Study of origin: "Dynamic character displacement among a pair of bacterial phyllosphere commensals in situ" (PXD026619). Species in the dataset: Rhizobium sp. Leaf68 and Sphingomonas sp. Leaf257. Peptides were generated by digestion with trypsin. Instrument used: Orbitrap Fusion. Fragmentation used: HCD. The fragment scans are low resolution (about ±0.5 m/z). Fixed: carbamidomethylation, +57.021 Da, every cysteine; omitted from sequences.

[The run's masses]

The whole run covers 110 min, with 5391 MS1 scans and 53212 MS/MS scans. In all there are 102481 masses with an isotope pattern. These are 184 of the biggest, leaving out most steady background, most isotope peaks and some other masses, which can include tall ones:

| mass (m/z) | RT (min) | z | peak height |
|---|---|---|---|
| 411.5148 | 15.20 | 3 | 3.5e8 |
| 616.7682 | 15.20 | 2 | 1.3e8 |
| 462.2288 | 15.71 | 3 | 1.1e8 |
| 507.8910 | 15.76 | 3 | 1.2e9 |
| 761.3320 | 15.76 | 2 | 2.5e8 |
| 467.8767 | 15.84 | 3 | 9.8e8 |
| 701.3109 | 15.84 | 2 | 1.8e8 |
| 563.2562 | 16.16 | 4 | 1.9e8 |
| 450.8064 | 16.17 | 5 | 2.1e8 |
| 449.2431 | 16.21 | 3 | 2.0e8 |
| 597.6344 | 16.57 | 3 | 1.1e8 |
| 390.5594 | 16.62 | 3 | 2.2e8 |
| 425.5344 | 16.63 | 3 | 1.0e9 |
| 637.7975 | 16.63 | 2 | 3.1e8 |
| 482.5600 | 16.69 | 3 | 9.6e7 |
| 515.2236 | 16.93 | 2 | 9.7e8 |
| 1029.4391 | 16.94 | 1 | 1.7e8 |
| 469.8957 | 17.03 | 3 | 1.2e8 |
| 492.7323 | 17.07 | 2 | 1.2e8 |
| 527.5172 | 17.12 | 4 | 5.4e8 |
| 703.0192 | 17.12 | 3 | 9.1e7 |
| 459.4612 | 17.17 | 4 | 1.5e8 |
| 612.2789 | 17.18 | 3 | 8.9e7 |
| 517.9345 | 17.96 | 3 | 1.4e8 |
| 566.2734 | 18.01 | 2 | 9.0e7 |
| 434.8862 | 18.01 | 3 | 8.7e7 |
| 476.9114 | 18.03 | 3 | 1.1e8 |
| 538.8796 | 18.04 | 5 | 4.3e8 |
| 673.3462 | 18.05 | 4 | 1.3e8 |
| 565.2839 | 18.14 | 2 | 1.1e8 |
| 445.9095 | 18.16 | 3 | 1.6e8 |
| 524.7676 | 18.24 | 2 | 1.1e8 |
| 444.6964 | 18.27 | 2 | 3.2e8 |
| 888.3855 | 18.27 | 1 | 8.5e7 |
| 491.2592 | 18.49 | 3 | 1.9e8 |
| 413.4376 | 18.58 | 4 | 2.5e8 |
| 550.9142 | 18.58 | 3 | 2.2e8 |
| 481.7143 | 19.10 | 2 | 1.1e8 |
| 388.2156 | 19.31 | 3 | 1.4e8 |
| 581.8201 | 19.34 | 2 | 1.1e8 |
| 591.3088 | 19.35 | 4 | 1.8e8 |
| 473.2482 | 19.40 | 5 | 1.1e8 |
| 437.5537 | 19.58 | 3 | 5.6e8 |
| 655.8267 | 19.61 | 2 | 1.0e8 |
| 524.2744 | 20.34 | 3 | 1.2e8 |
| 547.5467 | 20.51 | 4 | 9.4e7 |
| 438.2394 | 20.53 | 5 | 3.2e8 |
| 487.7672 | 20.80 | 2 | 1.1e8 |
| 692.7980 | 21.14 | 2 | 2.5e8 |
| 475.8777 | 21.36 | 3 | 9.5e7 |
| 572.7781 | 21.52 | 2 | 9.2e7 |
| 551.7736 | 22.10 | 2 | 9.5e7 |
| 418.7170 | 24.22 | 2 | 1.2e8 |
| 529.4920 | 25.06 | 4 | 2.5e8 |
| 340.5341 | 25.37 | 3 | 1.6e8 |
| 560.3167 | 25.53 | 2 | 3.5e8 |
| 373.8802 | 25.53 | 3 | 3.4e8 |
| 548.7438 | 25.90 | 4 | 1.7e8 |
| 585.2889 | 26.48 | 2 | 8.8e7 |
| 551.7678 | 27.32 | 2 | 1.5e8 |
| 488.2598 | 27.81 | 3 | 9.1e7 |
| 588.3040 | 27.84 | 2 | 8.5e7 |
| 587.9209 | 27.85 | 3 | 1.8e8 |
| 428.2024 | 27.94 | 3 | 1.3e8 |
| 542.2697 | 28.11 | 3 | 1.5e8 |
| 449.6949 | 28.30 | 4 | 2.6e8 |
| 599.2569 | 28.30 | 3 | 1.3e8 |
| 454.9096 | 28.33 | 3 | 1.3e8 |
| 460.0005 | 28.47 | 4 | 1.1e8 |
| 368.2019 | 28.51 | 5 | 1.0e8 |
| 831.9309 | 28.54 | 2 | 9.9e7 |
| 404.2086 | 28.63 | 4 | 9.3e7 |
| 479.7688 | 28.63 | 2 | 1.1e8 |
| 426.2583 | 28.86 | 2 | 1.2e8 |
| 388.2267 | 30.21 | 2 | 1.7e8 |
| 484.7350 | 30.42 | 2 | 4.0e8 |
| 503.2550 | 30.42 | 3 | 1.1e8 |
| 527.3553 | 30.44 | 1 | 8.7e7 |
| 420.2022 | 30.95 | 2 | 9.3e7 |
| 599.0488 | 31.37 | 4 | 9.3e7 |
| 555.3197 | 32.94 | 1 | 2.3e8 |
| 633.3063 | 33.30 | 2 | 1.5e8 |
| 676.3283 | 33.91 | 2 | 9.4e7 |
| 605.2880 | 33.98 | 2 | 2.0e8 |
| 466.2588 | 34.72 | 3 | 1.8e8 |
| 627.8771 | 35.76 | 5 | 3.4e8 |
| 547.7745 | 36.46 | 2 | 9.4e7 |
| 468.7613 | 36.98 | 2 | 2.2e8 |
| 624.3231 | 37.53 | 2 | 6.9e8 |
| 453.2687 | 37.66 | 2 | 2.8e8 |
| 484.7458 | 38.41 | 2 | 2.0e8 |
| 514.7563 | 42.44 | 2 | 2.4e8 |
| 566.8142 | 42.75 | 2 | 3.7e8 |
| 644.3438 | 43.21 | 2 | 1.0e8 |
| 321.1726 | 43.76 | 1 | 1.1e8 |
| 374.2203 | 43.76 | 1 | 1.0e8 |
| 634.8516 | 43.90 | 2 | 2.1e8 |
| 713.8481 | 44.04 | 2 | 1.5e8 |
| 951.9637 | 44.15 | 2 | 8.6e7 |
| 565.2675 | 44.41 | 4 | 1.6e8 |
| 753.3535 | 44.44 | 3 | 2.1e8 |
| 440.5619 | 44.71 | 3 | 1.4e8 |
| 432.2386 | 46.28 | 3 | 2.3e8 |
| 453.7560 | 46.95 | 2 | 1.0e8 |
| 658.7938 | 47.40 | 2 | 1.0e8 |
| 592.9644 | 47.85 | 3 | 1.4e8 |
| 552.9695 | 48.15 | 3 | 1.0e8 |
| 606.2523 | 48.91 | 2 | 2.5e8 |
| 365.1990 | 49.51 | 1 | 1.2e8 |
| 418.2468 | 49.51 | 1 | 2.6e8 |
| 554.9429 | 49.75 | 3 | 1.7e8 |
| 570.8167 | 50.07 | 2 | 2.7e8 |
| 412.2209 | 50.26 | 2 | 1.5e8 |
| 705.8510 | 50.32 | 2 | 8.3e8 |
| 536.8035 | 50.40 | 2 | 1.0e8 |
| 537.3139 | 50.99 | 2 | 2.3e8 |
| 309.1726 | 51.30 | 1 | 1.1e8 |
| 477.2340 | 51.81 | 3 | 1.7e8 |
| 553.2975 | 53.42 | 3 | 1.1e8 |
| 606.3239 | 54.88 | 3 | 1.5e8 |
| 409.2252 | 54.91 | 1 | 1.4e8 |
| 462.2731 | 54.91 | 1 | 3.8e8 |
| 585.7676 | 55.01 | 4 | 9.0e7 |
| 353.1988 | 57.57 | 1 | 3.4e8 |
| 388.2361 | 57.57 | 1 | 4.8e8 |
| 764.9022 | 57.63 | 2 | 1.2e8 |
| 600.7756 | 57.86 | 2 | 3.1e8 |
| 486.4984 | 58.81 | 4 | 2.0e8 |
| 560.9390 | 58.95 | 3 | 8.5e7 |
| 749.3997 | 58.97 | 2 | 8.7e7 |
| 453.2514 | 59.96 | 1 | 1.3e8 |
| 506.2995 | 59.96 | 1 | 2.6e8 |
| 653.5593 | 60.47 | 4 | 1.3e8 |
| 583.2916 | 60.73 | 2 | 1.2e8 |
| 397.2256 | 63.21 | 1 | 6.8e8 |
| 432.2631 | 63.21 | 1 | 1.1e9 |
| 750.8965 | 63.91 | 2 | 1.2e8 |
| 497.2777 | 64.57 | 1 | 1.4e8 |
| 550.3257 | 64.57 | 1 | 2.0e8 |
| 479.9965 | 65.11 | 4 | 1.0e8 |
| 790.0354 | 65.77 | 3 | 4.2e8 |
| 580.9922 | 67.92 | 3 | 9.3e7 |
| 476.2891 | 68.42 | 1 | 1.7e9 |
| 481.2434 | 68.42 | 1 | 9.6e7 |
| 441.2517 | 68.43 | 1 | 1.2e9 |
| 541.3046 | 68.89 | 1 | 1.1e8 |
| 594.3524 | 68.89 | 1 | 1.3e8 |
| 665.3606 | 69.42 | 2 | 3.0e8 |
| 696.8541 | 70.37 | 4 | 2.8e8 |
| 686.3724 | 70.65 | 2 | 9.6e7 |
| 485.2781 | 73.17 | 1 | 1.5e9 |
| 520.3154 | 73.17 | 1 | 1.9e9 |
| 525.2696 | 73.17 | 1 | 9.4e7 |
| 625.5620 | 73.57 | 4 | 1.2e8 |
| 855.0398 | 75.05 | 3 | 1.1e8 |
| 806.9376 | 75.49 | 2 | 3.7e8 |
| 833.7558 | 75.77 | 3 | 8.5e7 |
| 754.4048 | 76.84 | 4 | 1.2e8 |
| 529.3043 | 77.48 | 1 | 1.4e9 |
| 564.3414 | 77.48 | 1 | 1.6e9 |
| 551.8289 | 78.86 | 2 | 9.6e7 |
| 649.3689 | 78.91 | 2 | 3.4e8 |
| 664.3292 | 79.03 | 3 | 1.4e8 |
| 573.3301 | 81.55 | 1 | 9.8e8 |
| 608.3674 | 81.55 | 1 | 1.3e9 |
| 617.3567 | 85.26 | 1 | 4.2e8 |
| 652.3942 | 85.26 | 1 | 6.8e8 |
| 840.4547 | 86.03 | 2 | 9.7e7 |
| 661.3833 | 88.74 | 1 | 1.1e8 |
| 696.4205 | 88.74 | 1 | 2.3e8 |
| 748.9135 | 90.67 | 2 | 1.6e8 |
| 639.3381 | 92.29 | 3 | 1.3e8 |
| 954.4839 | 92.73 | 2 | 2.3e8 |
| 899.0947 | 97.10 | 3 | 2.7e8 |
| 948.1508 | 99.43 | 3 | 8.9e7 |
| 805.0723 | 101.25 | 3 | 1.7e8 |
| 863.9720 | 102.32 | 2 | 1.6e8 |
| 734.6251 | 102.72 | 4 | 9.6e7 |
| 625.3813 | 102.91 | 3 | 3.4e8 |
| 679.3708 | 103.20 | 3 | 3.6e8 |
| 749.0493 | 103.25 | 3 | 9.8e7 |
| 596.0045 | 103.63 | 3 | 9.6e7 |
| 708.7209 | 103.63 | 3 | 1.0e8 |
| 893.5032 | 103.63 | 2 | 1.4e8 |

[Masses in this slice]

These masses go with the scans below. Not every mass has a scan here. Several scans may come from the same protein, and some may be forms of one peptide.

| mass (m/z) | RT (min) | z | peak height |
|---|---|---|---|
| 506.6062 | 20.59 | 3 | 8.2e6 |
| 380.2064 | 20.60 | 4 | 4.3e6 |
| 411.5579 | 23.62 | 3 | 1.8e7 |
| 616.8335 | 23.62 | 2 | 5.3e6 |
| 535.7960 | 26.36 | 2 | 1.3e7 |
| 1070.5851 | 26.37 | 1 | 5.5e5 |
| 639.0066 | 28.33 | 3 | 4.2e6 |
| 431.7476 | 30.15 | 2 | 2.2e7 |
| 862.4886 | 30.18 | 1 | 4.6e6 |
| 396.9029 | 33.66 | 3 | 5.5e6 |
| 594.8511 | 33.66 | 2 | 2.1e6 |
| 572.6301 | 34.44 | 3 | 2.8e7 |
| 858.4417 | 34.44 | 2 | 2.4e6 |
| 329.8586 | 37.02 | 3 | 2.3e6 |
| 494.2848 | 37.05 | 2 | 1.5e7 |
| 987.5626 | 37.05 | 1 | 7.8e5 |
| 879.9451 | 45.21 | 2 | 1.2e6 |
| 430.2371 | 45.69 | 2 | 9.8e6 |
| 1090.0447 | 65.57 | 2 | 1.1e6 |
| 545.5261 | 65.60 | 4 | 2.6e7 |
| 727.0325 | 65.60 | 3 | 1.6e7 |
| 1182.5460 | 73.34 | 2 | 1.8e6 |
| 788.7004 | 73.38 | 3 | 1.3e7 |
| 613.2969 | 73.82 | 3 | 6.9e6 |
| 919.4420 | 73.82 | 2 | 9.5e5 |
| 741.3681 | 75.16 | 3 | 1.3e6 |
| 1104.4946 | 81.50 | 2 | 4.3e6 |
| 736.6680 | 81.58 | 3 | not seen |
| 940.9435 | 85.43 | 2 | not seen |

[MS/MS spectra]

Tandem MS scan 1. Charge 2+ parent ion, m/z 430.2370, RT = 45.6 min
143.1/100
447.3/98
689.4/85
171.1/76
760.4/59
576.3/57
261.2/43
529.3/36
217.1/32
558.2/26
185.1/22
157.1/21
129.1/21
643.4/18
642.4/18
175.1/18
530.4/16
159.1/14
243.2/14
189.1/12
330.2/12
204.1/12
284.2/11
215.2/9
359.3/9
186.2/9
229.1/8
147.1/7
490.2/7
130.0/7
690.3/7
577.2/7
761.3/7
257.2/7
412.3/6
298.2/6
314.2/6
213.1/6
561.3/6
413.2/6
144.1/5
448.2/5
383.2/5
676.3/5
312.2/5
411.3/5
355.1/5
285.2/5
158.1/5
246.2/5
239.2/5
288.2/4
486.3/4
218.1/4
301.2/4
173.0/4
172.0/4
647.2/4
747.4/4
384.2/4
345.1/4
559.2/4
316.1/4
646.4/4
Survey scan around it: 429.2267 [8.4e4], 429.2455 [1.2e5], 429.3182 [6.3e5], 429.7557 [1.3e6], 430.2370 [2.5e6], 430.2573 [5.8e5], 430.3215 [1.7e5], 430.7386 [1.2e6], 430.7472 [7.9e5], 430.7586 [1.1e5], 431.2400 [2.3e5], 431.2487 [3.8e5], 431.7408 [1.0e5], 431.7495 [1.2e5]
Putative peptide: VAIEWGGK
Posterior probability: 99%
Protein: Polyribonucleotide nucleotidyltransferase (pnp, A0ABU5LRA0, Sphingomonas sanguinis)
Peak assignments:
a2 143.1
y4 447.3
y6 689.4
b2 171.1
y7 760.4
y5 576.3
y3 261.2
y5-H2O 558.2
y1-H2O 129.1
imm W 159.1
y3-H2O 243.2
y2 204.1
b3 284.2
y1 147.1
y6 isotope 690.3
y5 isotope 577.2
y7 isotope 761.3
y4 isotope 448.2

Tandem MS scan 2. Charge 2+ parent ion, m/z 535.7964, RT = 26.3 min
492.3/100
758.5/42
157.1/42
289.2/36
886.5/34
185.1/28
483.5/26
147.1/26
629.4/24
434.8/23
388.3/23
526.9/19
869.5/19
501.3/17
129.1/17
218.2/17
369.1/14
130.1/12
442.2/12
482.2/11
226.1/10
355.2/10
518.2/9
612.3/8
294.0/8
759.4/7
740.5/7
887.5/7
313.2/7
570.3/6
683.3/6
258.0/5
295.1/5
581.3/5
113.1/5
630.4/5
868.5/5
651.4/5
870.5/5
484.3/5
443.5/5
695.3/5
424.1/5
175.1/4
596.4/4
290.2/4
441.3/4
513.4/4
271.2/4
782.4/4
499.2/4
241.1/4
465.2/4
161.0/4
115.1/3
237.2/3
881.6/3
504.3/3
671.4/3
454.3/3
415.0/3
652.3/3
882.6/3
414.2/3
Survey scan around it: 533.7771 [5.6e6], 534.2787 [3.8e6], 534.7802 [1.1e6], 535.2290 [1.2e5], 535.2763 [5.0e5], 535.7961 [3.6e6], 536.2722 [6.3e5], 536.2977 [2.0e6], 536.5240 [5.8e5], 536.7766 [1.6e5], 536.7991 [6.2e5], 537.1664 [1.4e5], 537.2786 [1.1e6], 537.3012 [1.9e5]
Putative peptide: SPQEQLVAAK
Posterior probability: 99%
Protein: a variant or close relative of Polyribonucleotide nucleotidyltransferase (pnp, A0ABU5LRA0, Sphingomonas sanguinis)
Peak assignments:
y9++ 492.3
y7 758.5
a2 157.1
y3 289.2
y8 886.5
b2 185.1
y9-H2O++ 483.5
y1 147.1
y6 629.4
y8-H2O++ 434.8
y4 388.3
parent-H2O++ 526.9
y8-NH3 869.5
y5 501.3
y1-H2O 129.1
y2 218.2
b4 442.2
y7 isotope 759.4
y7-H2O 740.5
y8 isotope 887.5
b3 313.2
b5 570.3
b6 683.3
y6 isotope 630.4
y8-H2O 868.5
y8-NH3 isotope 870.5
b4-H2O 424.1
y3-H2O 271.2
b7 782.4
a4 414.2

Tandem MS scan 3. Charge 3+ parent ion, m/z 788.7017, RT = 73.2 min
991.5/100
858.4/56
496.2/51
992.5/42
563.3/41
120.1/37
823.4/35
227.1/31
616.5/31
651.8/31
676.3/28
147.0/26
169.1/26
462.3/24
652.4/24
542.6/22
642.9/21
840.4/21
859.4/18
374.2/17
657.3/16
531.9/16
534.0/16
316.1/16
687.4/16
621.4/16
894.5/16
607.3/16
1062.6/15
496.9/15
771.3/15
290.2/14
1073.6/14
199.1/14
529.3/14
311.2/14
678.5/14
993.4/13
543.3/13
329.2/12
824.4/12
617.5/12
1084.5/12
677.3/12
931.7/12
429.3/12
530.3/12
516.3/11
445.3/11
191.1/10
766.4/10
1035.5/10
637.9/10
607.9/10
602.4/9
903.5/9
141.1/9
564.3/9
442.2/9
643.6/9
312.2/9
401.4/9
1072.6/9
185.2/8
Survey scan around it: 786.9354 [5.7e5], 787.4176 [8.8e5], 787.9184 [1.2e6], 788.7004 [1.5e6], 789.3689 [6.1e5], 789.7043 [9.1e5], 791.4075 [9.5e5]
Putative peptide: REGGEQGGSPEFAAPAFLTGDRD
Posterior probability: 99%
Protein: a variant or close relative of Polyribonucleotide nucleotidyltransferase (pnp, A0ABU5LRA0, Sphingomonas sanguinis)
Peak assignments:
y9 991.5
b9 858.4
y9++ 496.2
y9 isotope 992.5
y5 563.3
imm F 120.1
y7 823.4
b12++ 616.5
b13++ 651.8
y6 676.3
y4 462.3
b13-H2O++ 642.9
b9-H2O 840.4
b9 isotope 859.4
b6 657.3
y10++ 531.9
b14++ 687.4
y8 894.5
b12-H2O++ 607.3
y10 1062.6
b8 or b16++ 771.3
y2 290.2
b5 529.3
b14-H2O++ 678.5
b6++ 329.2
y7 isotope 824.4
b11 1084.5
y6 isotope 677.3
y5 isotope 564.3

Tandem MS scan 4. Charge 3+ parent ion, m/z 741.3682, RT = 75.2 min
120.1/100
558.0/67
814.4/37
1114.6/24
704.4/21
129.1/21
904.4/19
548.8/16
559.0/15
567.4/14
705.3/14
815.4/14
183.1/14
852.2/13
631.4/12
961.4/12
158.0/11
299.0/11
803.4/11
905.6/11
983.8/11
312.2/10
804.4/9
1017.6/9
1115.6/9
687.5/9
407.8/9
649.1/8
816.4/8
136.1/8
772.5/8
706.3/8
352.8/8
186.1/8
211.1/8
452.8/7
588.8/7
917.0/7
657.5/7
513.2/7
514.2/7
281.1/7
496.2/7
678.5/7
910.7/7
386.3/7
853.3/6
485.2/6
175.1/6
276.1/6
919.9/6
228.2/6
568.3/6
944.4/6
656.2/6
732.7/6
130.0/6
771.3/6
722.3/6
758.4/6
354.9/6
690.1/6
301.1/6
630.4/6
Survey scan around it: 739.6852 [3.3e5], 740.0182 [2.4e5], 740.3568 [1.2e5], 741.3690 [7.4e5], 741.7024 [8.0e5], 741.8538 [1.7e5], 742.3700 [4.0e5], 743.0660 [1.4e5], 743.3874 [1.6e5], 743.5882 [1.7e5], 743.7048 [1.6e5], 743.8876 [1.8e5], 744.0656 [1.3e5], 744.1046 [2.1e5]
Putative peptide: (carb)-NVKEGQDFFPLTVHYQEK
Posterior probability: 85%
Protein: Polyribonucleotide nucleotidyltransferase (pnp, A0ABU5LRA0, Sphingomonas sanguinis)
Peak assignments:
imm F 120.1
y9++ 558.0
b7 814.4
y9 1114.6
y5 704.4
y1-H2O or b2++ 129.1
y7 904.4
y9-H2O++ 548.8
y4 567.4
b7 isotope 815.4
y10++ 631.4
b8 961.4
b1 158.0
y6 803.4
y7 isotope 905.6
y16++ 983.8
y8 1017.6
y9 isotope 1115.6
b7++ 407.8
imm Y 136.1
y5++ 352.8
y7++ 452.8
b4-H2O 496.2
y2 276.1
y4 isotope 568.3
b8-NH3 944.4

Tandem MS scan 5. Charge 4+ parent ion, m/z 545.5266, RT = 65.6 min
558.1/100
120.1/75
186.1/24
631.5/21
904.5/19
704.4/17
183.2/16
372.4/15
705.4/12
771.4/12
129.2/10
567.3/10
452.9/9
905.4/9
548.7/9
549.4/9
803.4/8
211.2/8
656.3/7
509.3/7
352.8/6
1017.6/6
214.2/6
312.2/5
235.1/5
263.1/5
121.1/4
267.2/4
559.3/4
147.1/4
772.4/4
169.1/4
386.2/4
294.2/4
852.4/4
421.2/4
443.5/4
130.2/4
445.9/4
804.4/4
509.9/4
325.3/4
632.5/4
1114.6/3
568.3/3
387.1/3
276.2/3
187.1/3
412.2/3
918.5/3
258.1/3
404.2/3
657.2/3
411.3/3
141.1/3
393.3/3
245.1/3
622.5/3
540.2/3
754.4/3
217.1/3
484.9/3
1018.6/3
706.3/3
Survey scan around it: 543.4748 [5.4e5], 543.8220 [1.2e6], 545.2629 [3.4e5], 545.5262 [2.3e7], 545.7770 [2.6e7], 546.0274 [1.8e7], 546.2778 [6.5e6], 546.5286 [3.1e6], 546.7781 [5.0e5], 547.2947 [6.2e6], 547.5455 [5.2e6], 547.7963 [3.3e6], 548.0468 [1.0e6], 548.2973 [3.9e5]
Relative to scan 4, this peptide measures about 43.01 Da lighter. Shared peaks include that scan's y5, y6, y7, y7++, y8, y9, y9++ and y10++. Moved by the same mass: scan 4's b7 to 771.4, b8 to 918.5.
Putative peptide: NVKEGQDFFPLTVHYQEK
Posterior probability: 99%
Protein: Polyribonucleotide nucleotidyltransferase (pnp, A0ABU5LRA0, Sphingomonas sanguinis)
Peak assignments:
y9++ 558.1
imm F 120.1
a2 186.1
y10++ 631.5
y7 904.5
y5 704.4
y9+++ 372.4
b7 771.4
y1-H2O 129.2
y4 567.3
y7++ 452.9
y7 isotope 905.4
y6 803.4
y8 1017.6
b2 214.2
y1 147.1
b7 isotope 772.4
y6 isotope 804.4
b3-NH3 325.3
y9 1114.6
y4 isotope 568.3
y2 276.2
b8 918.5
y3 404.2
b7-NH3 754.4
y8 isotope 1018.6

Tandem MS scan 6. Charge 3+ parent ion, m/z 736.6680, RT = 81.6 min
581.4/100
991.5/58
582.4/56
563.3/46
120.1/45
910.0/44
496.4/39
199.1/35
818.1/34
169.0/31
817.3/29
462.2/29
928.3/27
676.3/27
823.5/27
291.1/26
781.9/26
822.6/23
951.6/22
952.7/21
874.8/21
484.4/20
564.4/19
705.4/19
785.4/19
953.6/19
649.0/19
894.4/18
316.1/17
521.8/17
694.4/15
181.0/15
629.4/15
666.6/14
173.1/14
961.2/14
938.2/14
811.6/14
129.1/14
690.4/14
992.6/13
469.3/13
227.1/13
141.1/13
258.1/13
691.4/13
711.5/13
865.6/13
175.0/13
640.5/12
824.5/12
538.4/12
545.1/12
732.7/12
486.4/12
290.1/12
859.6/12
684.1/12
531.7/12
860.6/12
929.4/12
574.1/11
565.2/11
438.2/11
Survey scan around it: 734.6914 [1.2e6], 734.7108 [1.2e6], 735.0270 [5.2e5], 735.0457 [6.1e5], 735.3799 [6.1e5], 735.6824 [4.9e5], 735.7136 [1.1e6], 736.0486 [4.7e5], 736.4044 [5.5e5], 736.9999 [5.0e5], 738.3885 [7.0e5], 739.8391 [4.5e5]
Against scan 3, the neutral mass is about 156.10 Da lighter. Shared peaks include that scan's y2, y4, y5, y6, y8, y9, y9++ and y10++. Moved by the same mass, divided by the ion's charge: that scan's b11 to 928.3 (b10 here), b12++ to 538.4 (b11++ here).
Putative peptide: EGGEQGGSPEFAAPAFLTGDRD
Posterior probability: 90%
Protein: a variant or close relative of Polyribonucleotide nucleotidyltransferase (pnp, A0ABU5LRA0, Sphingomonas sanguinis)
Peak assignments:
y9 991.5
y5 563.3
imm F 120.1
y9++ 496.4
b2-H2O 169.0
y4 462.2
b10 928.3
y6 676.3
b17++ or y7 823.5
y5 isotope 564.4
y13++ 705.4
b14-H2O++ 649.0
y8 894.4
y9 isotope 992.6
b11++ 538.4
y2 290.1
y10++ 531.7
b10 isotope 929.4

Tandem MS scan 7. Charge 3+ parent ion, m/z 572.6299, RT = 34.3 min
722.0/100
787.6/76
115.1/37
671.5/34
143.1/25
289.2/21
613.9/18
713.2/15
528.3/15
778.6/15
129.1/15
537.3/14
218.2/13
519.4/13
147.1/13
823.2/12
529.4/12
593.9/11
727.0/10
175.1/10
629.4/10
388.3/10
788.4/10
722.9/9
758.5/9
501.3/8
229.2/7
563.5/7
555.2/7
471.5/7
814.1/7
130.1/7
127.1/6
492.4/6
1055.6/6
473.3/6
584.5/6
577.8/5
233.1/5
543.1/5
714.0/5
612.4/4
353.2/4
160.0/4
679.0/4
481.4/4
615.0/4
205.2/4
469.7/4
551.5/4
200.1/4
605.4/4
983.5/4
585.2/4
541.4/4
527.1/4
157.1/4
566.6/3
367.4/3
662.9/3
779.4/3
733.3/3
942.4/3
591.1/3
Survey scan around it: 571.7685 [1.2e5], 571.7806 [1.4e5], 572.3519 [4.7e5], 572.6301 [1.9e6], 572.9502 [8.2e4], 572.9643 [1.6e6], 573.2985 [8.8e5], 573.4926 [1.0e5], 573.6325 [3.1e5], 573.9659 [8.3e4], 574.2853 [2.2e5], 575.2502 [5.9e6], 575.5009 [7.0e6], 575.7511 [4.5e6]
Relative to scan 2, the neutral mass is about 645.29 Da heavier. Recurring here: scan 2's y1, y2, y3, y4, y5, y6, y7 and y9++.
Putative peptide: AAM(ox)AERSPQEQLVAAK
Posterior probability: 65%
Other contenders: AAM(ox)ADRTPQEQLVAAK, probability 30%
Protein: a variant or close relative of Polyribonucleotide nucleotidyltransferase (pnp, A0ABU5LRA0, Sphingomonas sanguinis), if the peptide is right
Peak assignments for the first candidate:
y14++ 787.6
a2 115.1
b2 143.1
y3 289.2
y11++ 613.9
y14-H2O++ 778.6
y1-H2O 129.1
y2 218.2
y1 147.1
y15++ 823.2
y6 629.4
y4 388.3
y7 758.5
y5 501.3
y9++ 492.4
y6-NH3 612.4
y2-H2O 200.1
y9 983.5
b7 733.3

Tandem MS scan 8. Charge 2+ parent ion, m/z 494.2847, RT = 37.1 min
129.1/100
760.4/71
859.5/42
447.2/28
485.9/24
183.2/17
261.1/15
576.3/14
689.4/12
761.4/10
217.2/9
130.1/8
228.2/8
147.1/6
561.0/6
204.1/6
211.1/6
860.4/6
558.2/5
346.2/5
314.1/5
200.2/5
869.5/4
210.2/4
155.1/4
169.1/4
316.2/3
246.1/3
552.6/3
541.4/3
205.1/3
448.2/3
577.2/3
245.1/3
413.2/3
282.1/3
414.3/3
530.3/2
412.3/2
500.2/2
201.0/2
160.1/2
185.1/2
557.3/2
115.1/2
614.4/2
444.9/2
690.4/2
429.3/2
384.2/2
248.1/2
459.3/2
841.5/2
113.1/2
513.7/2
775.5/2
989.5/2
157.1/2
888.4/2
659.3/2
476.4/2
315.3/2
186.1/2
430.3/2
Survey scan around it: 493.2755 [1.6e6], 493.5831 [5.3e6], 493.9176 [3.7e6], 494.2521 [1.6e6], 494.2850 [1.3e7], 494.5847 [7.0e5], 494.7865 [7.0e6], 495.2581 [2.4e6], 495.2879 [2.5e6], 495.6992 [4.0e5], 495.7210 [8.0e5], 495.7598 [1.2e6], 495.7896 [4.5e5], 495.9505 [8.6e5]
Relative to scan 1, the neutral mass is about 128.10 Da heavier. Shared peaks include that scan's y1, y2, y3, y4, y5, y6 and y7. Shifted by that mass: scan 1's b3 to 412.3 (b4 here).
Putative peptide: KVAIEWGGK
Posterior probability: 99%
Protein: Polyribonucleotide nucleotidyltransferase (pnp, A0ABU5LRA0, Sphingomonas sanguinis)
Peak assignments:
y1-H2O 129.1
y7 760.4
y8 859.5
y4 447.2
y3 261.1
y5 576.3
y6 689.4
y7 isotope 761.4
b2 228.2
y1 147.1
y2 204.1
b2-NH3 211.1
y8 isotope 860.4
y5-H2O 558.2
a2 200.2
b2-H2O 210.2
b5 541.4
y4 isotope 448.2
y5 isotope 577.2
b3-NH3 282.1
b4 412.3
y6 isotope 690.4

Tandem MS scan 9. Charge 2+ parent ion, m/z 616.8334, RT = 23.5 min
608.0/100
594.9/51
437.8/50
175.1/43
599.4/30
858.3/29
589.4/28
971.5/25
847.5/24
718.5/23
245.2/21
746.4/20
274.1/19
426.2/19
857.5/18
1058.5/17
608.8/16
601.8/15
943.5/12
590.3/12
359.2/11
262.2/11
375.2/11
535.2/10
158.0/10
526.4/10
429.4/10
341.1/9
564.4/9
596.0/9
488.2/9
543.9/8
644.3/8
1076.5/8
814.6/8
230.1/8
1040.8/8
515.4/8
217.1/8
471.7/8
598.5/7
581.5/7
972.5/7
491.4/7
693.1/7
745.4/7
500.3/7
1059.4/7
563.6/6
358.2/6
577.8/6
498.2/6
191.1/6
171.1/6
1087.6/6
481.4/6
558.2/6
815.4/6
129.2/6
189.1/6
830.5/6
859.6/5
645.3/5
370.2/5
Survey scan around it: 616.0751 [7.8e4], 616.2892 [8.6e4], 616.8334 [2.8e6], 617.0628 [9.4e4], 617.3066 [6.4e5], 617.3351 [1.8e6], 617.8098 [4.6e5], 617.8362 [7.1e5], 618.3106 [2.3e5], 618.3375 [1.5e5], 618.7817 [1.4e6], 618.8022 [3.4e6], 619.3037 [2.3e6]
Putative peptide: GATERETLISR
Posterior probability: 99%
Protein: Polyribonucleotide nucleotidyltransferase (pnp, A0ABU5LRA0, Sphingomonas sanguinis)
Peak assignments:
parent-H2O++ 608.0
y7++ 437.8
y1 175.1
b8 858.3
y5 589.4
b9 971.5
y6 718.5
y2-NH3 245.2
y7-NH3 857.5
b10 1058.5
y5 isotope 590.3
b4 359.2
y2 262.2
y3 375.2
y1-NH3 158.0
b4-H2O 341.1
y4 488.2
y9-H2O++ 543.9
b6 644.3
b3 230.1
b5 515.4
b9 isotope 972.5
b7 745.4
b10 isotope 1059.4
y3-NH3 358.2
b5-NH3 498.2
y9-NH3 1087.6
b2 129.2
a8 830.5

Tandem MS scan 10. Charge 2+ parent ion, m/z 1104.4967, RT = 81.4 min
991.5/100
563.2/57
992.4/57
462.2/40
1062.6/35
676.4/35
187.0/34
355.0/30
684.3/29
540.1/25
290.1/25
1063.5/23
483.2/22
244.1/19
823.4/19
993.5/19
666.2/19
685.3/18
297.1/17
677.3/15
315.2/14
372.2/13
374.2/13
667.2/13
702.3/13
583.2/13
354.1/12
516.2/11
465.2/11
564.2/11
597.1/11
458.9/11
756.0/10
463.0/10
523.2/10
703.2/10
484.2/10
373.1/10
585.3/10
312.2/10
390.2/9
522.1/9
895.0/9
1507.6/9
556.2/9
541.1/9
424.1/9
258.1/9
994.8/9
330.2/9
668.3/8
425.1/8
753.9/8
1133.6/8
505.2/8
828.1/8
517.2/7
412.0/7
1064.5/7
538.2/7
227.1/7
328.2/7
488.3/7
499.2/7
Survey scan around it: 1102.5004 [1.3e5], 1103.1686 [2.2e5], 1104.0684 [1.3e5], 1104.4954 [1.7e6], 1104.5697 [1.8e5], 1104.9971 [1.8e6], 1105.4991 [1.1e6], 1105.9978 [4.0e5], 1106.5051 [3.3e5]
Same neutral mass as scan 6, in a different charge state and at about the same time. Recurring here: scan 6's y2, y4, y5, y6 and y9.
Putative peptide: EGGEQGGSPEFAAPAFLTGDRD
Posterior probability: 99%
Protein: a variant or close relative of Polyribonucleotide nucleotidyltransferase (pnp, A0ABU5LRA0, Sphingomonas sanguinis)
Peak assignments:
y9 991.5
y5 563.2
y9 isotope 992.4
y4 462.2
y10 1062.6
y6 676.4
b2 187.0
b4-H2O 355.0
b8-H2O 684.3
b6-H2O 540.1
y2 290.1
y10 isotope 1063.5
b5-H2O 483.2
b3 244.1
y7 823.4
y6 isotope 677.3
b8 702.3
y5 isotope 564.2
b7-H2O 597.1
y4 isotope 463.0
b4 373.1
b6-H2O isotope 541.1
y14++ 753.9
y11 1133.6
b3-NH3 227.1

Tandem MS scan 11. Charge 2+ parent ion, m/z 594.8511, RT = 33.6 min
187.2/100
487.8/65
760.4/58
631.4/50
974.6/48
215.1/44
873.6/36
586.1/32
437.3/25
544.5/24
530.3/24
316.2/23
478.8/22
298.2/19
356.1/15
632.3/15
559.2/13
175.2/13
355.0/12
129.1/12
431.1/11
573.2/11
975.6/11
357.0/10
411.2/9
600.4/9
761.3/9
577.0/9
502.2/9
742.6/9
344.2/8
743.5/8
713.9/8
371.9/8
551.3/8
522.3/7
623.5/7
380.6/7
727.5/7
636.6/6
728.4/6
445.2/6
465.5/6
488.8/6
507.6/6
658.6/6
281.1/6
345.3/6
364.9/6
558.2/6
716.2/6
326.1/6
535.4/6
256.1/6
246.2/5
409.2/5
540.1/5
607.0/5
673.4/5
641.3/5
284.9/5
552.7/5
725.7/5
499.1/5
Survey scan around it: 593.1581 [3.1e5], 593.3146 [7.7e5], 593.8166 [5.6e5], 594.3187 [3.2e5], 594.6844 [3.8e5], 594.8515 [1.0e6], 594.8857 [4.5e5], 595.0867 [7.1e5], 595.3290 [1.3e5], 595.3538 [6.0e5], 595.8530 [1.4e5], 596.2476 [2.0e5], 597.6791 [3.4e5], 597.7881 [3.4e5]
Putative peptide: TLTLETGKVAR
Posterior probability: 99%
Protein: Polyribonucleotide nucleotidyltransferase (pnp, A0ABU5LRA0, Sphingomonas sanguinis)
Peak assignments:
a2 187.2
y9++ 487.8
y7 760.4
y6 631.4
y9 974.6
b2 215.1
y8 873.6
parent-H2O++ 586.1
y8++ 437.3
y10++ 544.5
y5 530.3
b3 316.2
y9-H2O++ 478.8
b3-H2O 298.2
y6 isotope 632.3
y1 175.2
y9 isotope 975.6
b4-H2O 411.2
y7 isotope 761.3
y3 345.3
b5 558.2
y2 246.2
b6-H2O 641.3

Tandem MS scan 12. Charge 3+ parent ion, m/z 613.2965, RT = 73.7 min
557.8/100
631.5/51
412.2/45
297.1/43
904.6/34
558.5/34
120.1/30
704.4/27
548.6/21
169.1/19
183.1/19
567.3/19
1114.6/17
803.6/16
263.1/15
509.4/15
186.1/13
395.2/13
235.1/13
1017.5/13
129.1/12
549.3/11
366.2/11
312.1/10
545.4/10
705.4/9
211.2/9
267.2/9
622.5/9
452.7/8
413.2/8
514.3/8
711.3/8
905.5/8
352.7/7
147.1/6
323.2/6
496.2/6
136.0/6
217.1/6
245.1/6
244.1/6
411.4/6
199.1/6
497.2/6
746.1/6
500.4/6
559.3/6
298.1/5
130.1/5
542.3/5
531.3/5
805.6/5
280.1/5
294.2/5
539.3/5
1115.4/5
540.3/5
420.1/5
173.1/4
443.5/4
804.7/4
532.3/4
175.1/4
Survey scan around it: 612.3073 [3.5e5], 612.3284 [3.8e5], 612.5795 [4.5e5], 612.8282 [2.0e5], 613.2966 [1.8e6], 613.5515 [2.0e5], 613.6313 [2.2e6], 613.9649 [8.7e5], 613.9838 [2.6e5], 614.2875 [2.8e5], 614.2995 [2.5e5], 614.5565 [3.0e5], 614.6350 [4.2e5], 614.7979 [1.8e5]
Compared with scan 5, this peptide measures about 341.21 Da lighter. Recurring here: scan 5's y5, y6, y7, y7++, y8, y9, y9++ and y10++.
Putative peptide: EGQDFFPLTVHYQEK
Posterior probability: 99%
Protein: Polyribonucleotide nucleotidyltransferase (pnp, A0ABU5LRA0, Sphingomonas sanguinis)
Peak assignments:
y9++ 557.8
y10++ 631.5
b4-H2O 412.2
b3-H2O 297.1
y7 904.6
imm F 120.1
y5 704.4
b2-H2O 169.1
y4 567.3
y9 1114.6
y6 803.6
y8++ or b9-H2O++ 509.4
y8 1017.5
y1-H2O 129.1
y5 isotope 705.4
y10-H2O++ 622.5
y7++ 452.7
b4-H2O isotope 413.2
y7 isotope 905.5
y5++ 352.7
y1 147.1
imm Y 136.0
b7++ 411.4
y8-H2O++ 500.4
y9 isotope 1115.4
y6 isotope 804.7

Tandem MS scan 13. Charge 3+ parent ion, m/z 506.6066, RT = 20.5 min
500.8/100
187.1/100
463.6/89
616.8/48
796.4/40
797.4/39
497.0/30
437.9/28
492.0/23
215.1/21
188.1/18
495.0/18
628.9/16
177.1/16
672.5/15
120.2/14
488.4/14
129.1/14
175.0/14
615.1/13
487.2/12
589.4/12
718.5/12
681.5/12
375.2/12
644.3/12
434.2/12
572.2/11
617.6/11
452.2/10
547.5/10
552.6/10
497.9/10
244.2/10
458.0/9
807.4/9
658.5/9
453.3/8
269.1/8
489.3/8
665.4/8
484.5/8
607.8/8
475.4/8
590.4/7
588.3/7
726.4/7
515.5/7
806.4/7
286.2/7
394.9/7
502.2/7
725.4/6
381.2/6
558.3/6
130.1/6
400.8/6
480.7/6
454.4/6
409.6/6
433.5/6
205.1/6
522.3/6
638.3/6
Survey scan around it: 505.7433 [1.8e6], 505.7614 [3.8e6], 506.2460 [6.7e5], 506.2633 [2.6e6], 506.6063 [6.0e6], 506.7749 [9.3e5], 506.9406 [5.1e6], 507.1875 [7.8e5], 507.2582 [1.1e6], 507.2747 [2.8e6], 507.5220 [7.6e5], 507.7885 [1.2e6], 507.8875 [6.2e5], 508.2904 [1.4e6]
Compared with scan 9, the neutral mass is about 285.15 Da heavier. The peaks in common include scan 9's y1, y3, y4, y5, y6 and y7++. Moved by the same mass: scan 9's b4 to 644.3 (b6 here).
Putative peptide: ERGATERETLISR
Posterior probability: 99%
Protein: Polyribonucleotide nucleotidyltransferase (pnp, A0ABU5LRA0, Sphingomonas sanguinis)
Peak assignments:
parent-H2O+++ 500.8
y12+++ 463.6
y11++ 616.8
y7++ 437.9
b11++ 628.9
b12++ 672.5
y4 488.4
y1 175.0
y5 589.4
y6 718.5
y3 375.2
b6 644.3
b2-NH3 269.1
y10++ 588.3
b2 286.2
b7++ 400.8

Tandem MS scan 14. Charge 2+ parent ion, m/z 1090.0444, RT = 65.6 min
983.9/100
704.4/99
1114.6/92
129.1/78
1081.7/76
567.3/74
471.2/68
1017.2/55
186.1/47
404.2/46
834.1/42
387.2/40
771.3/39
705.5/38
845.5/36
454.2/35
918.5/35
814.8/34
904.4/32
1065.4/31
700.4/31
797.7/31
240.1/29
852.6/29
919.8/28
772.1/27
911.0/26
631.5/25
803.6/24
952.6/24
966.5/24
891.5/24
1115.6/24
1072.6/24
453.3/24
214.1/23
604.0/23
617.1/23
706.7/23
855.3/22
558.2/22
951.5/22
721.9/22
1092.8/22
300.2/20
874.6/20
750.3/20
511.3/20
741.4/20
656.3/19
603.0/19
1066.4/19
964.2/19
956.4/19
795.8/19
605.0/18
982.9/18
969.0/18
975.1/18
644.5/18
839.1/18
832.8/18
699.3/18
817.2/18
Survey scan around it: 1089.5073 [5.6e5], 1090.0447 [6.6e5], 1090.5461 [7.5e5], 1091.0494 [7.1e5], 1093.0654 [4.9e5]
The same neutral mass as scan 5, in a different charge state and at about the same time. Recurring here: scan 5's b8, y3, y4, y5, y6, y7, y9 and y10++.
Putative peptide: NVKEGQDFFPLTVHYQEK
Posterior probability: 99%
Protein: Polyribonucleotide nucleotidyltransferase (pnp, A0ABU5LRA0, Sphingomonas sanguinis)
Peak assignments:
y16++ 983.9
y5 704.4
y9 1114.6
y1-H2O 129.1
y4 567.3
b4 471.2
b17++ or y8 1017.2
a2 186.1
y3 404.2
b7 771.3
y5 isotope 705.5
b4-NH3 454.2
b8 918.5
y7 904.4
b9 1065.4
y10++ 631.5
y6 803.6
b16++ 952.6
y9 isotope 1115.6
b4-H2O 453.3
b2 214.1
b5-NH3 511.3
b6 656.3
b9 isotope 1066.4

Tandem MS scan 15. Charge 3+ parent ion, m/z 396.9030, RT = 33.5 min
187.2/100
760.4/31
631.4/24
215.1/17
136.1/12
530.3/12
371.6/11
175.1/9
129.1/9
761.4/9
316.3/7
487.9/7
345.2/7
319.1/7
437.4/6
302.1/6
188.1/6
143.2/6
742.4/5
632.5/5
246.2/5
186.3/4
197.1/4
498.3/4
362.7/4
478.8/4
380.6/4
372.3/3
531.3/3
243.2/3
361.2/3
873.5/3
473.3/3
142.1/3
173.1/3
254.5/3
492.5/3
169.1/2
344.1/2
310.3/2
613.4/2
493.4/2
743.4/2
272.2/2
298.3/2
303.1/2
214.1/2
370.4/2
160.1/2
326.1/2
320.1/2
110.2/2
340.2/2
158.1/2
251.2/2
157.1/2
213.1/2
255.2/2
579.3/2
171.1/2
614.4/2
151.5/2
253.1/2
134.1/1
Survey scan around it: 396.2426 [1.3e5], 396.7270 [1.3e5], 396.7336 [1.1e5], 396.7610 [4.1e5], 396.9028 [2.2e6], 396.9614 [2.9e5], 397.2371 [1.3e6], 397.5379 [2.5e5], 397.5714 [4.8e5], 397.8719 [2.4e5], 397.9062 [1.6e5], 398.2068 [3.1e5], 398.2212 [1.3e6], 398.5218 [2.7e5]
Same neutral mass as scan 11, in a different charge state and at about the same time. Recurring here: scan 11's y2, y3, y5, y6, y7, y8, y8++ and y9++.
Putative peptide: TLTLETGKVAR
Posterior probability: 99%
Protein: Polyribonucleotide nucleotidyltransferase (pnp, A0ABU5LRA0, Sphingomonas sanguinis)
Peak assignments:
a2 187.2
y7 760.4
y6 631.4
b2 215.1
y5 530.3
y7-H2O++ 371.6
y1 175.1
y7 isotope 761.4
y9++ 487.9
y3 345.2
y8++ 437.4
y6 isotope 632.5
y2 246.2
b2-H2O 197.1
y5 isotope 531.3
y8 873.5
y4 473.3
y3++ 173.1
y6-H2O 613.4

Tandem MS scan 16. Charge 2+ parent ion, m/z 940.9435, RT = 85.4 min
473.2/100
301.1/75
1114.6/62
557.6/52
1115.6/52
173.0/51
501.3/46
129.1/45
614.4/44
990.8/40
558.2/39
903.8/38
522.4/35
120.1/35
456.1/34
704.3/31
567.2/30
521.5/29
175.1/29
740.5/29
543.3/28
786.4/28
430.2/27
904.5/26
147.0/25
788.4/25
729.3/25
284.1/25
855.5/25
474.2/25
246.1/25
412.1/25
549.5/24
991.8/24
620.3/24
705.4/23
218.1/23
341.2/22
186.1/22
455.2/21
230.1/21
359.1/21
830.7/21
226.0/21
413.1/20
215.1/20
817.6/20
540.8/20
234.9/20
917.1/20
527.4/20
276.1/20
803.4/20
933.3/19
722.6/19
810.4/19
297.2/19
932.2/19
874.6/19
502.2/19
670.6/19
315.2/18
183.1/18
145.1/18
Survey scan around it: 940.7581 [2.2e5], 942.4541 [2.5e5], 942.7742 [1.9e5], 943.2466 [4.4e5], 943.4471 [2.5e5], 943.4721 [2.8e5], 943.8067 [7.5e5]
Compared with scan 12, the neutral mass is about 43.00 Da heavier. The peaks in common include that scan's y1, y4, y5, y6, y7, y9 and y9++.
Putative peptide: (carb)-EGQDFFPLTVHYQEK
Posterior probability: 85%
Protein: Polyribonucleotide nucleotidyltransferase (pnp, A0ABU5LRA0, Sphingomonas sanguinis)
Peak assignments:
b4 473.2
y9 1114.6
y9 isotope 1115.6
b1 173.0
y1-H2O 129.1
y9++ 558.2
imm F 120.1
b4-NH3 456.1
y5 704.3
y4 567.2
y6-NH3 786.4
y7 904.5
y1 147.0
b4 isotope 474.2
b5 620.3
b3-NH3 341.2
b4-H2O 455.2
b2 230.1
y2 276.1
y6 803.4
parent-H2O++ 932.2
a1 145.1

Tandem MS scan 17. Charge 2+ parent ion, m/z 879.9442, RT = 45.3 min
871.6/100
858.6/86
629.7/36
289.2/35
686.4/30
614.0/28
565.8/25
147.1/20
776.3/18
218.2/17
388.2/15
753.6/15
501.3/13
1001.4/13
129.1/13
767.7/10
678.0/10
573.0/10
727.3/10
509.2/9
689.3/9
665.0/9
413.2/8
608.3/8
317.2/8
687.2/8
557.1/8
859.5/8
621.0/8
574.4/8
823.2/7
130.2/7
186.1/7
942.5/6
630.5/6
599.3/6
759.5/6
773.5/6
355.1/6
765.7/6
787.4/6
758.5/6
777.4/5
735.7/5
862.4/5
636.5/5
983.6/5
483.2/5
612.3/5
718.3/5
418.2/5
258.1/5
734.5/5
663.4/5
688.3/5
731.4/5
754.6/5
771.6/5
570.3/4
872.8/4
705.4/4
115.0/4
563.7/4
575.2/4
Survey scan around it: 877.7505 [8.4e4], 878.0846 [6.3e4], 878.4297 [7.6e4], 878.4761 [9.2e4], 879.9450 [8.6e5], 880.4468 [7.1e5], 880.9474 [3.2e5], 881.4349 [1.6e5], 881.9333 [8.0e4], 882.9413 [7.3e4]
Relative to scan 2, the neutral mass is about 688.30 Da heavier. Shared peaks include that scan's y1, y2, y3, y4, y5 and y7. Shifted by that mass: scan 2's b3 to 1001.4 (b9 here).
Putative peptide: (carb)-AAM(ox)AERSPQEQLVAAK
Posterior probability: 85%
Protein: a variant or close relative of Polyribonucleotide nucleotidyltransferase (pnp, A0ABU5LRA0, Sphingomonas sanguinis)
Peak assignments:
b11++ 629.7
y3 289.2
b12++ 686.4
y11++ 614.0
b10++ 565.8
y1 147.1
b7 776.3
y2 218.2
y4 388.2
y5 501.3
b9 1001.4
y1-H2O 129.1
b6 689.3
b2 186.1
y14++ 787.4
y7 758.5
b7 isotope 777.4
y9 983.6
y6-NH3 612.3
b1 115.0

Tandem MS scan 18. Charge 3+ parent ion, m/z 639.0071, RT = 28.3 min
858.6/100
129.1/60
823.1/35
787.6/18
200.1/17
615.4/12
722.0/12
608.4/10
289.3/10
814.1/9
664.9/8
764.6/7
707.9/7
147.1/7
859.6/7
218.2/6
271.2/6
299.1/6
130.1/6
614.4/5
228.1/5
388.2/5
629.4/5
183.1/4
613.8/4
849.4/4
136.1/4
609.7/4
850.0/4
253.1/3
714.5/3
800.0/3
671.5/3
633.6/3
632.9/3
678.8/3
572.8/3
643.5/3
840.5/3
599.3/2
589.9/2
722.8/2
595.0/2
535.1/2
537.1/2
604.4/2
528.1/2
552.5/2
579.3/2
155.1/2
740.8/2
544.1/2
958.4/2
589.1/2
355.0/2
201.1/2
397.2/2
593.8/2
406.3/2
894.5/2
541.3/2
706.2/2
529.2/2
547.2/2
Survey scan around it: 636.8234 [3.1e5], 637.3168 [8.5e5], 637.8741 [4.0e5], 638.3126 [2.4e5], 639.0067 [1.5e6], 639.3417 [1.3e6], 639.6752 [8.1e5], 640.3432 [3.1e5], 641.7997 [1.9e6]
Against scan 17, the neutral mass is about 156.13 Da heavier. Shared peaks include scan 17's y1, y2, y3, y4, y11++ and y14++. Moved by the same mass, divided by the ion's charge: that scan's b11++ to 707.9 (b13++ here), b12++ to 764.6 (b14++ here).
Putative peptide: AKAAM(ox)AERSPQEQLVAAK
Posterior probability: 80%
Other contenders: AKAAM(ox)ADRTPQEQLVAAK, probability 15%
Protein: a variant or close relative of Polyribonucleotide nucleotidyltransferase (pnp, A0ABU5LRA0, Sphingomonas sanguinis), if the peptide is right
Peak assignments for the first candidate:
y16++ 858.6
y1-H2O 129.1
y15++ 823.1
y14++ 787.6
b2 200.1
y17+++ 615.4
y3 289.3
b15++ or y15-H2O++ 814.1
b14++ 764.6
b13++ 707.9
y1 147.1
y2 218.2
y4 388.2
y6 629.4
y11++ 613.8

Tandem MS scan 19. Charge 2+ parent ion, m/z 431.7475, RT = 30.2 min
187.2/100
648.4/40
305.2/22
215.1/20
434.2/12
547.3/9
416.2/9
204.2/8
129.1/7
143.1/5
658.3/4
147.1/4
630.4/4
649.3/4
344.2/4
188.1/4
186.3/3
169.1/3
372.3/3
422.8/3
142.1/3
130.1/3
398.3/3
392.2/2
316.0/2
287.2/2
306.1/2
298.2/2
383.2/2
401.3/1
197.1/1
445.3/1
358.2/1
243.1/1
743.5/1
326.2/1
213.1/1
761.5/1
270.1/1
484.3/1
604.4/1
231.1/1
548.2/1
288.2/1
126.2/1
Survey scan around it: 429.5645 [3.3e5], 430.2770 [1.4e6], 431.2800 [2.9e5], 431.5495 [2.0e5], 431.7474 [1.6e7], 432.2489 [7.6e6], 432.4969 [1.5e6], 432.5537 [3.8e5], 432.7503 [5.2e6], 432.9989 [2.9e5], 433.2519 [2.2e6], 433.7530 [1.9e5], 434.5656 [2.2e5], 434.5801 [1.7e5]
Relative to scan 15, the neutral mass is about 326.21 Da lighter. The peaks in common include scan 15's b2. Moved by the same mass: scan 15's y4 to 147.1 (y1 here), y5 to 204.2 (y2 here), y6 to 305.2 (y3 here), y7 to 434.2 (y4 here), y8 to 547.3 (y5 here).
Putative peptide: TLTLETGK
Posterior probability: 99%
Protein: Polyribonucleotide nucleotidyltransferase (pnp, A0ABU5LRA0, Sphingomonas sanguinis)
Peak assignments:
a2 187.2
y6 648.4
y3 305.2
b2 215.1
y4 434.2
y5 547.3
y4-H2O 416.2
y2 204.2
y1-H2O 129.1
y1 147.1
y6-H2O 630.4
y6 isotope 649.3
y7-H2O++ 372.3
parent-H2O++ 422.8
y5 isotope 548.2

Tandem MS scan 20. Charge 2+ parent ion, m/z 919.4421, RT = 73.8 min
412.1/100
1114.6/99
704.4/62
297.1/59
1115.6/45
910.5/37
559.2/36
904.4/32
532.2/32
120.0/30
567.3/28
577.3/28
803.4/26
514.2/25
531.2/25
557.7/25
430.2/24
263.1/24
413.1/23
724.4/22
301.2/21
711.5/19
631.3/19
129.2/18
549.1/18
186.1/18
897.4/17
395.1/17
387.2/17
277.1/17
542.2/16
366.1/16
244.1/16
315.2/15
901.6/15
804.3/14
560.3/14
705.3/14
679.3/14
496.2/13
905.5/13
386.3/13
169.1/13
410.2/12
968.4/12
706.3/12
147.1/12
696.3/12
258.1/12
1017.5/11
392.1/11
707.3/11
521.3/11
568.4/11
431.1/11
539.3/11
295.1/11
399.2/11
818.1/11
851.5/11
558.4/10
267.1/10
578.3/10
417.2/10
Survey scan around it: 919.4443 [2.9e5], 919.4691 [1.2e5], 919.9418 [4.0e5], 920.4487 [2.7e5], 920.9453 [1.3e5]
The same neutral mass as scan 12, in a different charge state and at about the same time. The peaks in common include that scan's y1, y4, y5, y6, y7 and y9.
Putative peptide: EGQDFFPLTVHYQEK
Posterior probability: 99%
Protein: Polyribonucleotide nucleotidyltransferase (pnp, A0ABU5LRA0, Sphingomonas sanguinis)
Peak assignments:
b4-H2O 412.1
y9 1114.6
y5 704.4
b3-H2O 297.1
y9 isotope 1115.6
parent-H2O++ 910.5
b5-H2O 559.2
y7 904.4
imm F 120.0
y4 567.3
b5 577.3
y6 803.4
b4 430.2
b6 724.4
y1-H2O 129.2
y3-NH3 387.2
b3 315.2
y6 isotope 804.3
y5 isotope 705.3
y7 isotope 905.5
b2-H2O 169.1
y1 147.1
a6 696.3
y2-H2O 258.1
y8 or b9-H2O 1017.5
y4 isotope 568.4
b5 isotope 578.3

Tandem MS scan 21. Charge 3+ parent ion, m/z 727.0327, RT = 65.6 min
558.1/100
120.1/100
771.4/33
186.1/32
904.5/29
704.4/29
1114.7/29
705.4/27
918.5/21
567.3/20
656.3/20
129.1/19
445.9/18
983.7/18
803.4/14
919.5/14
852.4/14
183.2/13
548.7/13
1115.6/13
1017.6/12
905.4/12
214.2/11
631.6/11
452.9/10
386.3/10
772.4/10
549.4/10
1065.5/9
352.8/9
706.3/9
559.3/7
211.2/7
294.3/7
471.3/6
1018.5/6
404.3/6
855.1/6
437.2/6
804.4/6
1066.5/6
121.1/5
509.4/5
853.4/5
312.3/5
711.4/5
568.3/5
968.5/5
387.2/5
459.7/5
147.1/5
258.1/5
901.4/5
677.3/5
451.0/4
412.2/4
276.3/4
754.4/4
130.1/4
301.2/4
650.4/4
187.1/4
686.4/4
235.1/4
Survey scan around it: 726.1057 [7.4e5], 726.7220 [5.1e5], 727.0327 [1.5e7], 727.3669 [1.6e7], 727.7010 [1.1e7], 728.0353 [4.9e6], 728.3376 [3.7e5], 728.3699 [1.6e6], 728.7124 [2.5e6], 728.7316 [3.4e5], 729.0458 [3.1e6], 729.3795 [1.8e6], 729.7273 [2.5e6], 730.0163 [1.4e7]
Same neutral mass as scan 5, in a different charge state and at about the same time. Shared peaks include that scan's y5, y6, y7, y7++, y8, y9, y9++ and y10++.
Putative peptide: NVKEGQDFFPLTVHYQEK
Posterior probability: 99%
Protein: Polyribonucleotide nucleotidyltransferase (pnp, A0ABU5LRA0, Sphingomonas sanguinis)
Peak assignments:
y9++ 558.1
imm F 120.1
b7 771.4
a2 186.1
y7 904.5
y5 704.4
y9 1114.7
b8 918.5
y4 567.3
b6 or y16+++ 656.3
y1-H2O 129.1
y16++ 983.7
y6 803.4
y9 isotope 1115.6
y8 1017.6
y7 isotope 905.4
b2 214.2
y10++ 631.6
y7++ 452.9
y3-H2O or b7++ 386.3
b7 isotope 772.4
b9 1065.5
y5++ 352.8
b4 471.3
y8 isotope 1018.5
y3 404.3
y14++ 855.1
y6 isotope 804.4
b9 isotope 1066.5
y8++ 509.4
y4 isotope 568.3
y1 147.1
y2-H2O 258.1
b8-NH3 901.4
y2 276.3
b7-NH3 754.4
y5-H2O 686.4

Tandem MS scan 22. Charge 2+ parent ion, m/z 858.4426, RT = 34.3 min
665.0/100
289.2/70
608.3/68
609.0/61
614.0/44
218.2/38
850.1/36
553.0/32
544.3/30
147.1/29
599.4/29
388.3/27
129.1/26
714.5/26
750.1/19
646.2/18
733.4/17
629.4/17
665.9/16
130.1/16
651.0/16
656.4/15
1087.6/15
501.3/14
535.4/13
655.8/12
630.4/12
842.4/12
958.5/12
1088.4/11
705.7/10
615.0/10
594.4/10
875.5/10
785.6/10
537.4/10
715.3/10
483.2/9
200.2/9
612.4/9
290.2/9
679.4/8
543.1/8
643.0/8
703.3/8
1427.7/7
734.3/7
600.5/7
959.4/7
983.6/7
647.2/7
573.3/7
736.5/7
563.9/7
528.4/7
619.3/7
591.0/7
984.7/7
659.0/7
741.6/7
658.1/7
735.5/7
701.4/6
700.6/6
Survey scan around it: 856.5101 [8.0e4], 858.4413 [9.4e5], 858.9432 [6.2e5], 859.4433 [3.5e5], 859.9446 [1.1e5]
Relative to scan 17, this peptide measures about 43.00 Da lighter. The peaks in common include scan 17's y1, y2, y3, y4, y5, y9 and y11++. Shifted by that mass, divided by the ion's charge: that scan's b6 to 646.2, b7 to 733.4, b9 to 958.5, b10++ to 544.3, b11++ to 608.3.
Putative peptide: AAM(ox)AERSPQEQLVAAK
Posterior probability: 85%
Other contenders: AAM(ox)ADRTPQEQLVAAK, probability 10%
Protein: a variant or close relative of Polyribonucleotide nucleotidyltransferase (pnp, A0ABU5LRA0, Sphingomonas sanguinis)
Peak assignments for the first candidate:
b12++ 665.0
y3 289.2
b11++ 608.3
y11++ 614.0
y2 218.2
b10++ 544.3
y1 147.1
y4 388.3
y1-H2O 129.1
b14++ 750.1
b6 646.2
b7 733.4
y6 629.4
b10 1087.6
y5 501.3
b9 958.5
b10 isotope 1088.4
b15++ 785.6
y2-H2O 200.2
y6-NH3 612.4
b3 290.2
b13 1427.7
b7 isotope 734.3
b9 isotope 959.4
y9 983.6
b6 isotope 647.2

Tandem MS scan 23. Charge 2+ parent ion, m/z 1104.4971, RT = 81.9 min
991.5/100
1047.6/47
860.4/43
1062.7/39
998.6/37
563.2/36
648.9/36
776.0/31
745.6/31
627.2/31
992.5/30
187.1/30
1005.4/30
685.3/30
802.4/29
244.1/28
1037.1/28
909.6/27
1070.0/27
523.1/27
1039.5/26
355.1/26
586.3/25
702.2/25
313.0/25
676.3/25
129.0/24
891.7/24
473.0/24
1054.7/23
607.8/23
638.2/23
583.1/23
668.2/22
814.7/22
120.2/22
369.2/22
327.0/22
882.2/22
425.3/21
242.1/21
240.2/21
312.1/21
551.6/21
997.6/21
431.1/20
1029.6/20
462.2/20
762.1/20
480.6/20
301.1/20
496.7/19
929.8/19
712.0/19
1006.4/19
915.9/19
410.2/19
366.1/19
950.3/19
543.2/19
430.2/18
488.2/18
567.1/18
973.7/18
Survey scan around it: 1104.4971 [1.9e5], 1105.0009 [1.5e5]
The same precursor as scan 10. Recurring here: that scan's b2, b3, b8, y4, y5, y6 and y9.
Putative peptide: EGGEQGGSPEFAAPAFLTGDRD
Posterior probability: 90%
Protein: a variant or close relative of Polyribonucleotide nucleotidyltransferase (pnp, A0ABU5LRA0, Sphingomonas sanguinis)
Peak assignments:
y9 991.5
y5 563.2
y9 isotope 992.5
b2 187.1
b8-NH3 685.3
b3 244.1
b4-H2O 355.1
b8 702.2
y6 676.3
imm F 120.2
y4 462.2

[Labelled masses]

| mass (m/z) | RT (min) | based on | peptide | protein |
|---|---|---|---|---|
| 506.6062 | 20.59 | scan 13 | ERGATERETLISR | pnp |
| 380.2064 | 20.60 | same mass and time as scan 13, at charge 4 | ERGATERETLISR | pnp |
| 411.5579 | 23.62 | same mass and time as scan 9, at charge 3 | GATERETLISR | pnp |
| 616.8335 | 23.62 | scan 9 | GATERETLISR | pnp |
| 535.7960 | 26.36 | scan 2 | SPQEQLVAAK | a variant or close relative of pnp |
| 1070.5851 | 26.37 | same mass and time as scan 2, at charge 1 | SPQEQLVAAK | a variant or close relative of pnp |
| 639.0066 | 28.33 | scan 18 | AKAAM(ox)AERSPQEQLVAAK (uncertain) | a variant or close relative of pnp, if the peptide is right |
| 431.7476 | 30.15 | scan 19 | TLTLETGK | pnp |
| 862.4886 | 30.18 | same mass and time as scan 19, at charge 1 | TLTLETGK | pnp |
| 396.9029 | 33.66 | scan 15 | TLTLETGKVAR | pnp |
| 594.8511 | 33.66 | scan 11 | TLTLETGKVAR | pnp |
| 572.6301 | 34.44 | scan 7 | AAM(ox)AERSPQEQLVAAK (uncertain) | a variant or close relative of pnp, if the peptide is right |
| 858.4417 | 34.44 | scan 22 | AAM(ox)AERSPQEQLVAAK | a variant or close relative of pnp |
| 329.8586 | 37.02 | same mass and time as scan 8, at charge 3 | KVAIEWGGK | pnp |
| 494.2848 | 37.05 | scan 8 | KVAIEWGGK | pnp |
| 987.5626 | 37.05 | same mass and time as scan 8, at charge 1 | KVAIEWGGK | pnp |
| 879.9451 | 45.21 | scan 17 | (carb)-AAM(ox)AERSPQEQLVAAK | a variant or close relative of pnp |
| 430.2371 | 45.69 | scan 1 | VAIEWGGK | pnp |
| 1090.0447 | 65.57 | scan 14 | NVKEGQDFFPLTVHYQEK | pnp |
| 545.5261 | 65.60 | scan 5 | NVKEGQDFFPLTVHYQEK | pnp |
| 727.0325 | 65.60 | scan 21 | NVKEGQDFFPLTVHYQEK | pnp |
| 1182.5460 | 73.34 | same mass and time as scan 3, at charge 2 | REGGEQGGSPEFAAPAFLTGDRD | a variant or close relative of pnp |
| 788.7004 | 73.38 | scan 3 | REGGEQGGSPEFAAPAFLTGDRD | a variant or close relative of pnp |
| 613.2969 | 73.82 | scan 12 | EGQDFFPLTVHYQEK | pnp |
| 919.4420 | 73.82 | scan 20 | EGQDFFPLTVHYQEK | pnp |
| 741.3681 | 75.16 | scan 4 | (carb)-NVKEGQDFFPLTVHYQEK | pnp |
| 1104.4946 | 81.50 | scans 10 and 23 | EGGEQGGSPEFAAPAFLTGDRD | a variant or close relative of pnp |
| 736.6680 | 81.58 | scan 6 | EGGEQGGSPEFAAPAFLTGDRD | a variant or close relative of pnp |
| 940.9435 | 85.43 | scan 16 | (carb)-EGQDFFPLTVHYQEK | pnp |

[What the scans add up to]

- Scans 1, 2, 3, 4, 5, 6, 8, 9, 10, 11, 12, 13, 14, 15, 16, 17, 19, 20, 21, 22 and 23: 12 peptides of Polyribonucleotide nucleotidyltransferase (pnp, A0ABU5LRA0, Sphingomonas sanguinis) or of its close relatives. Scans 7 and 18 may belong here too.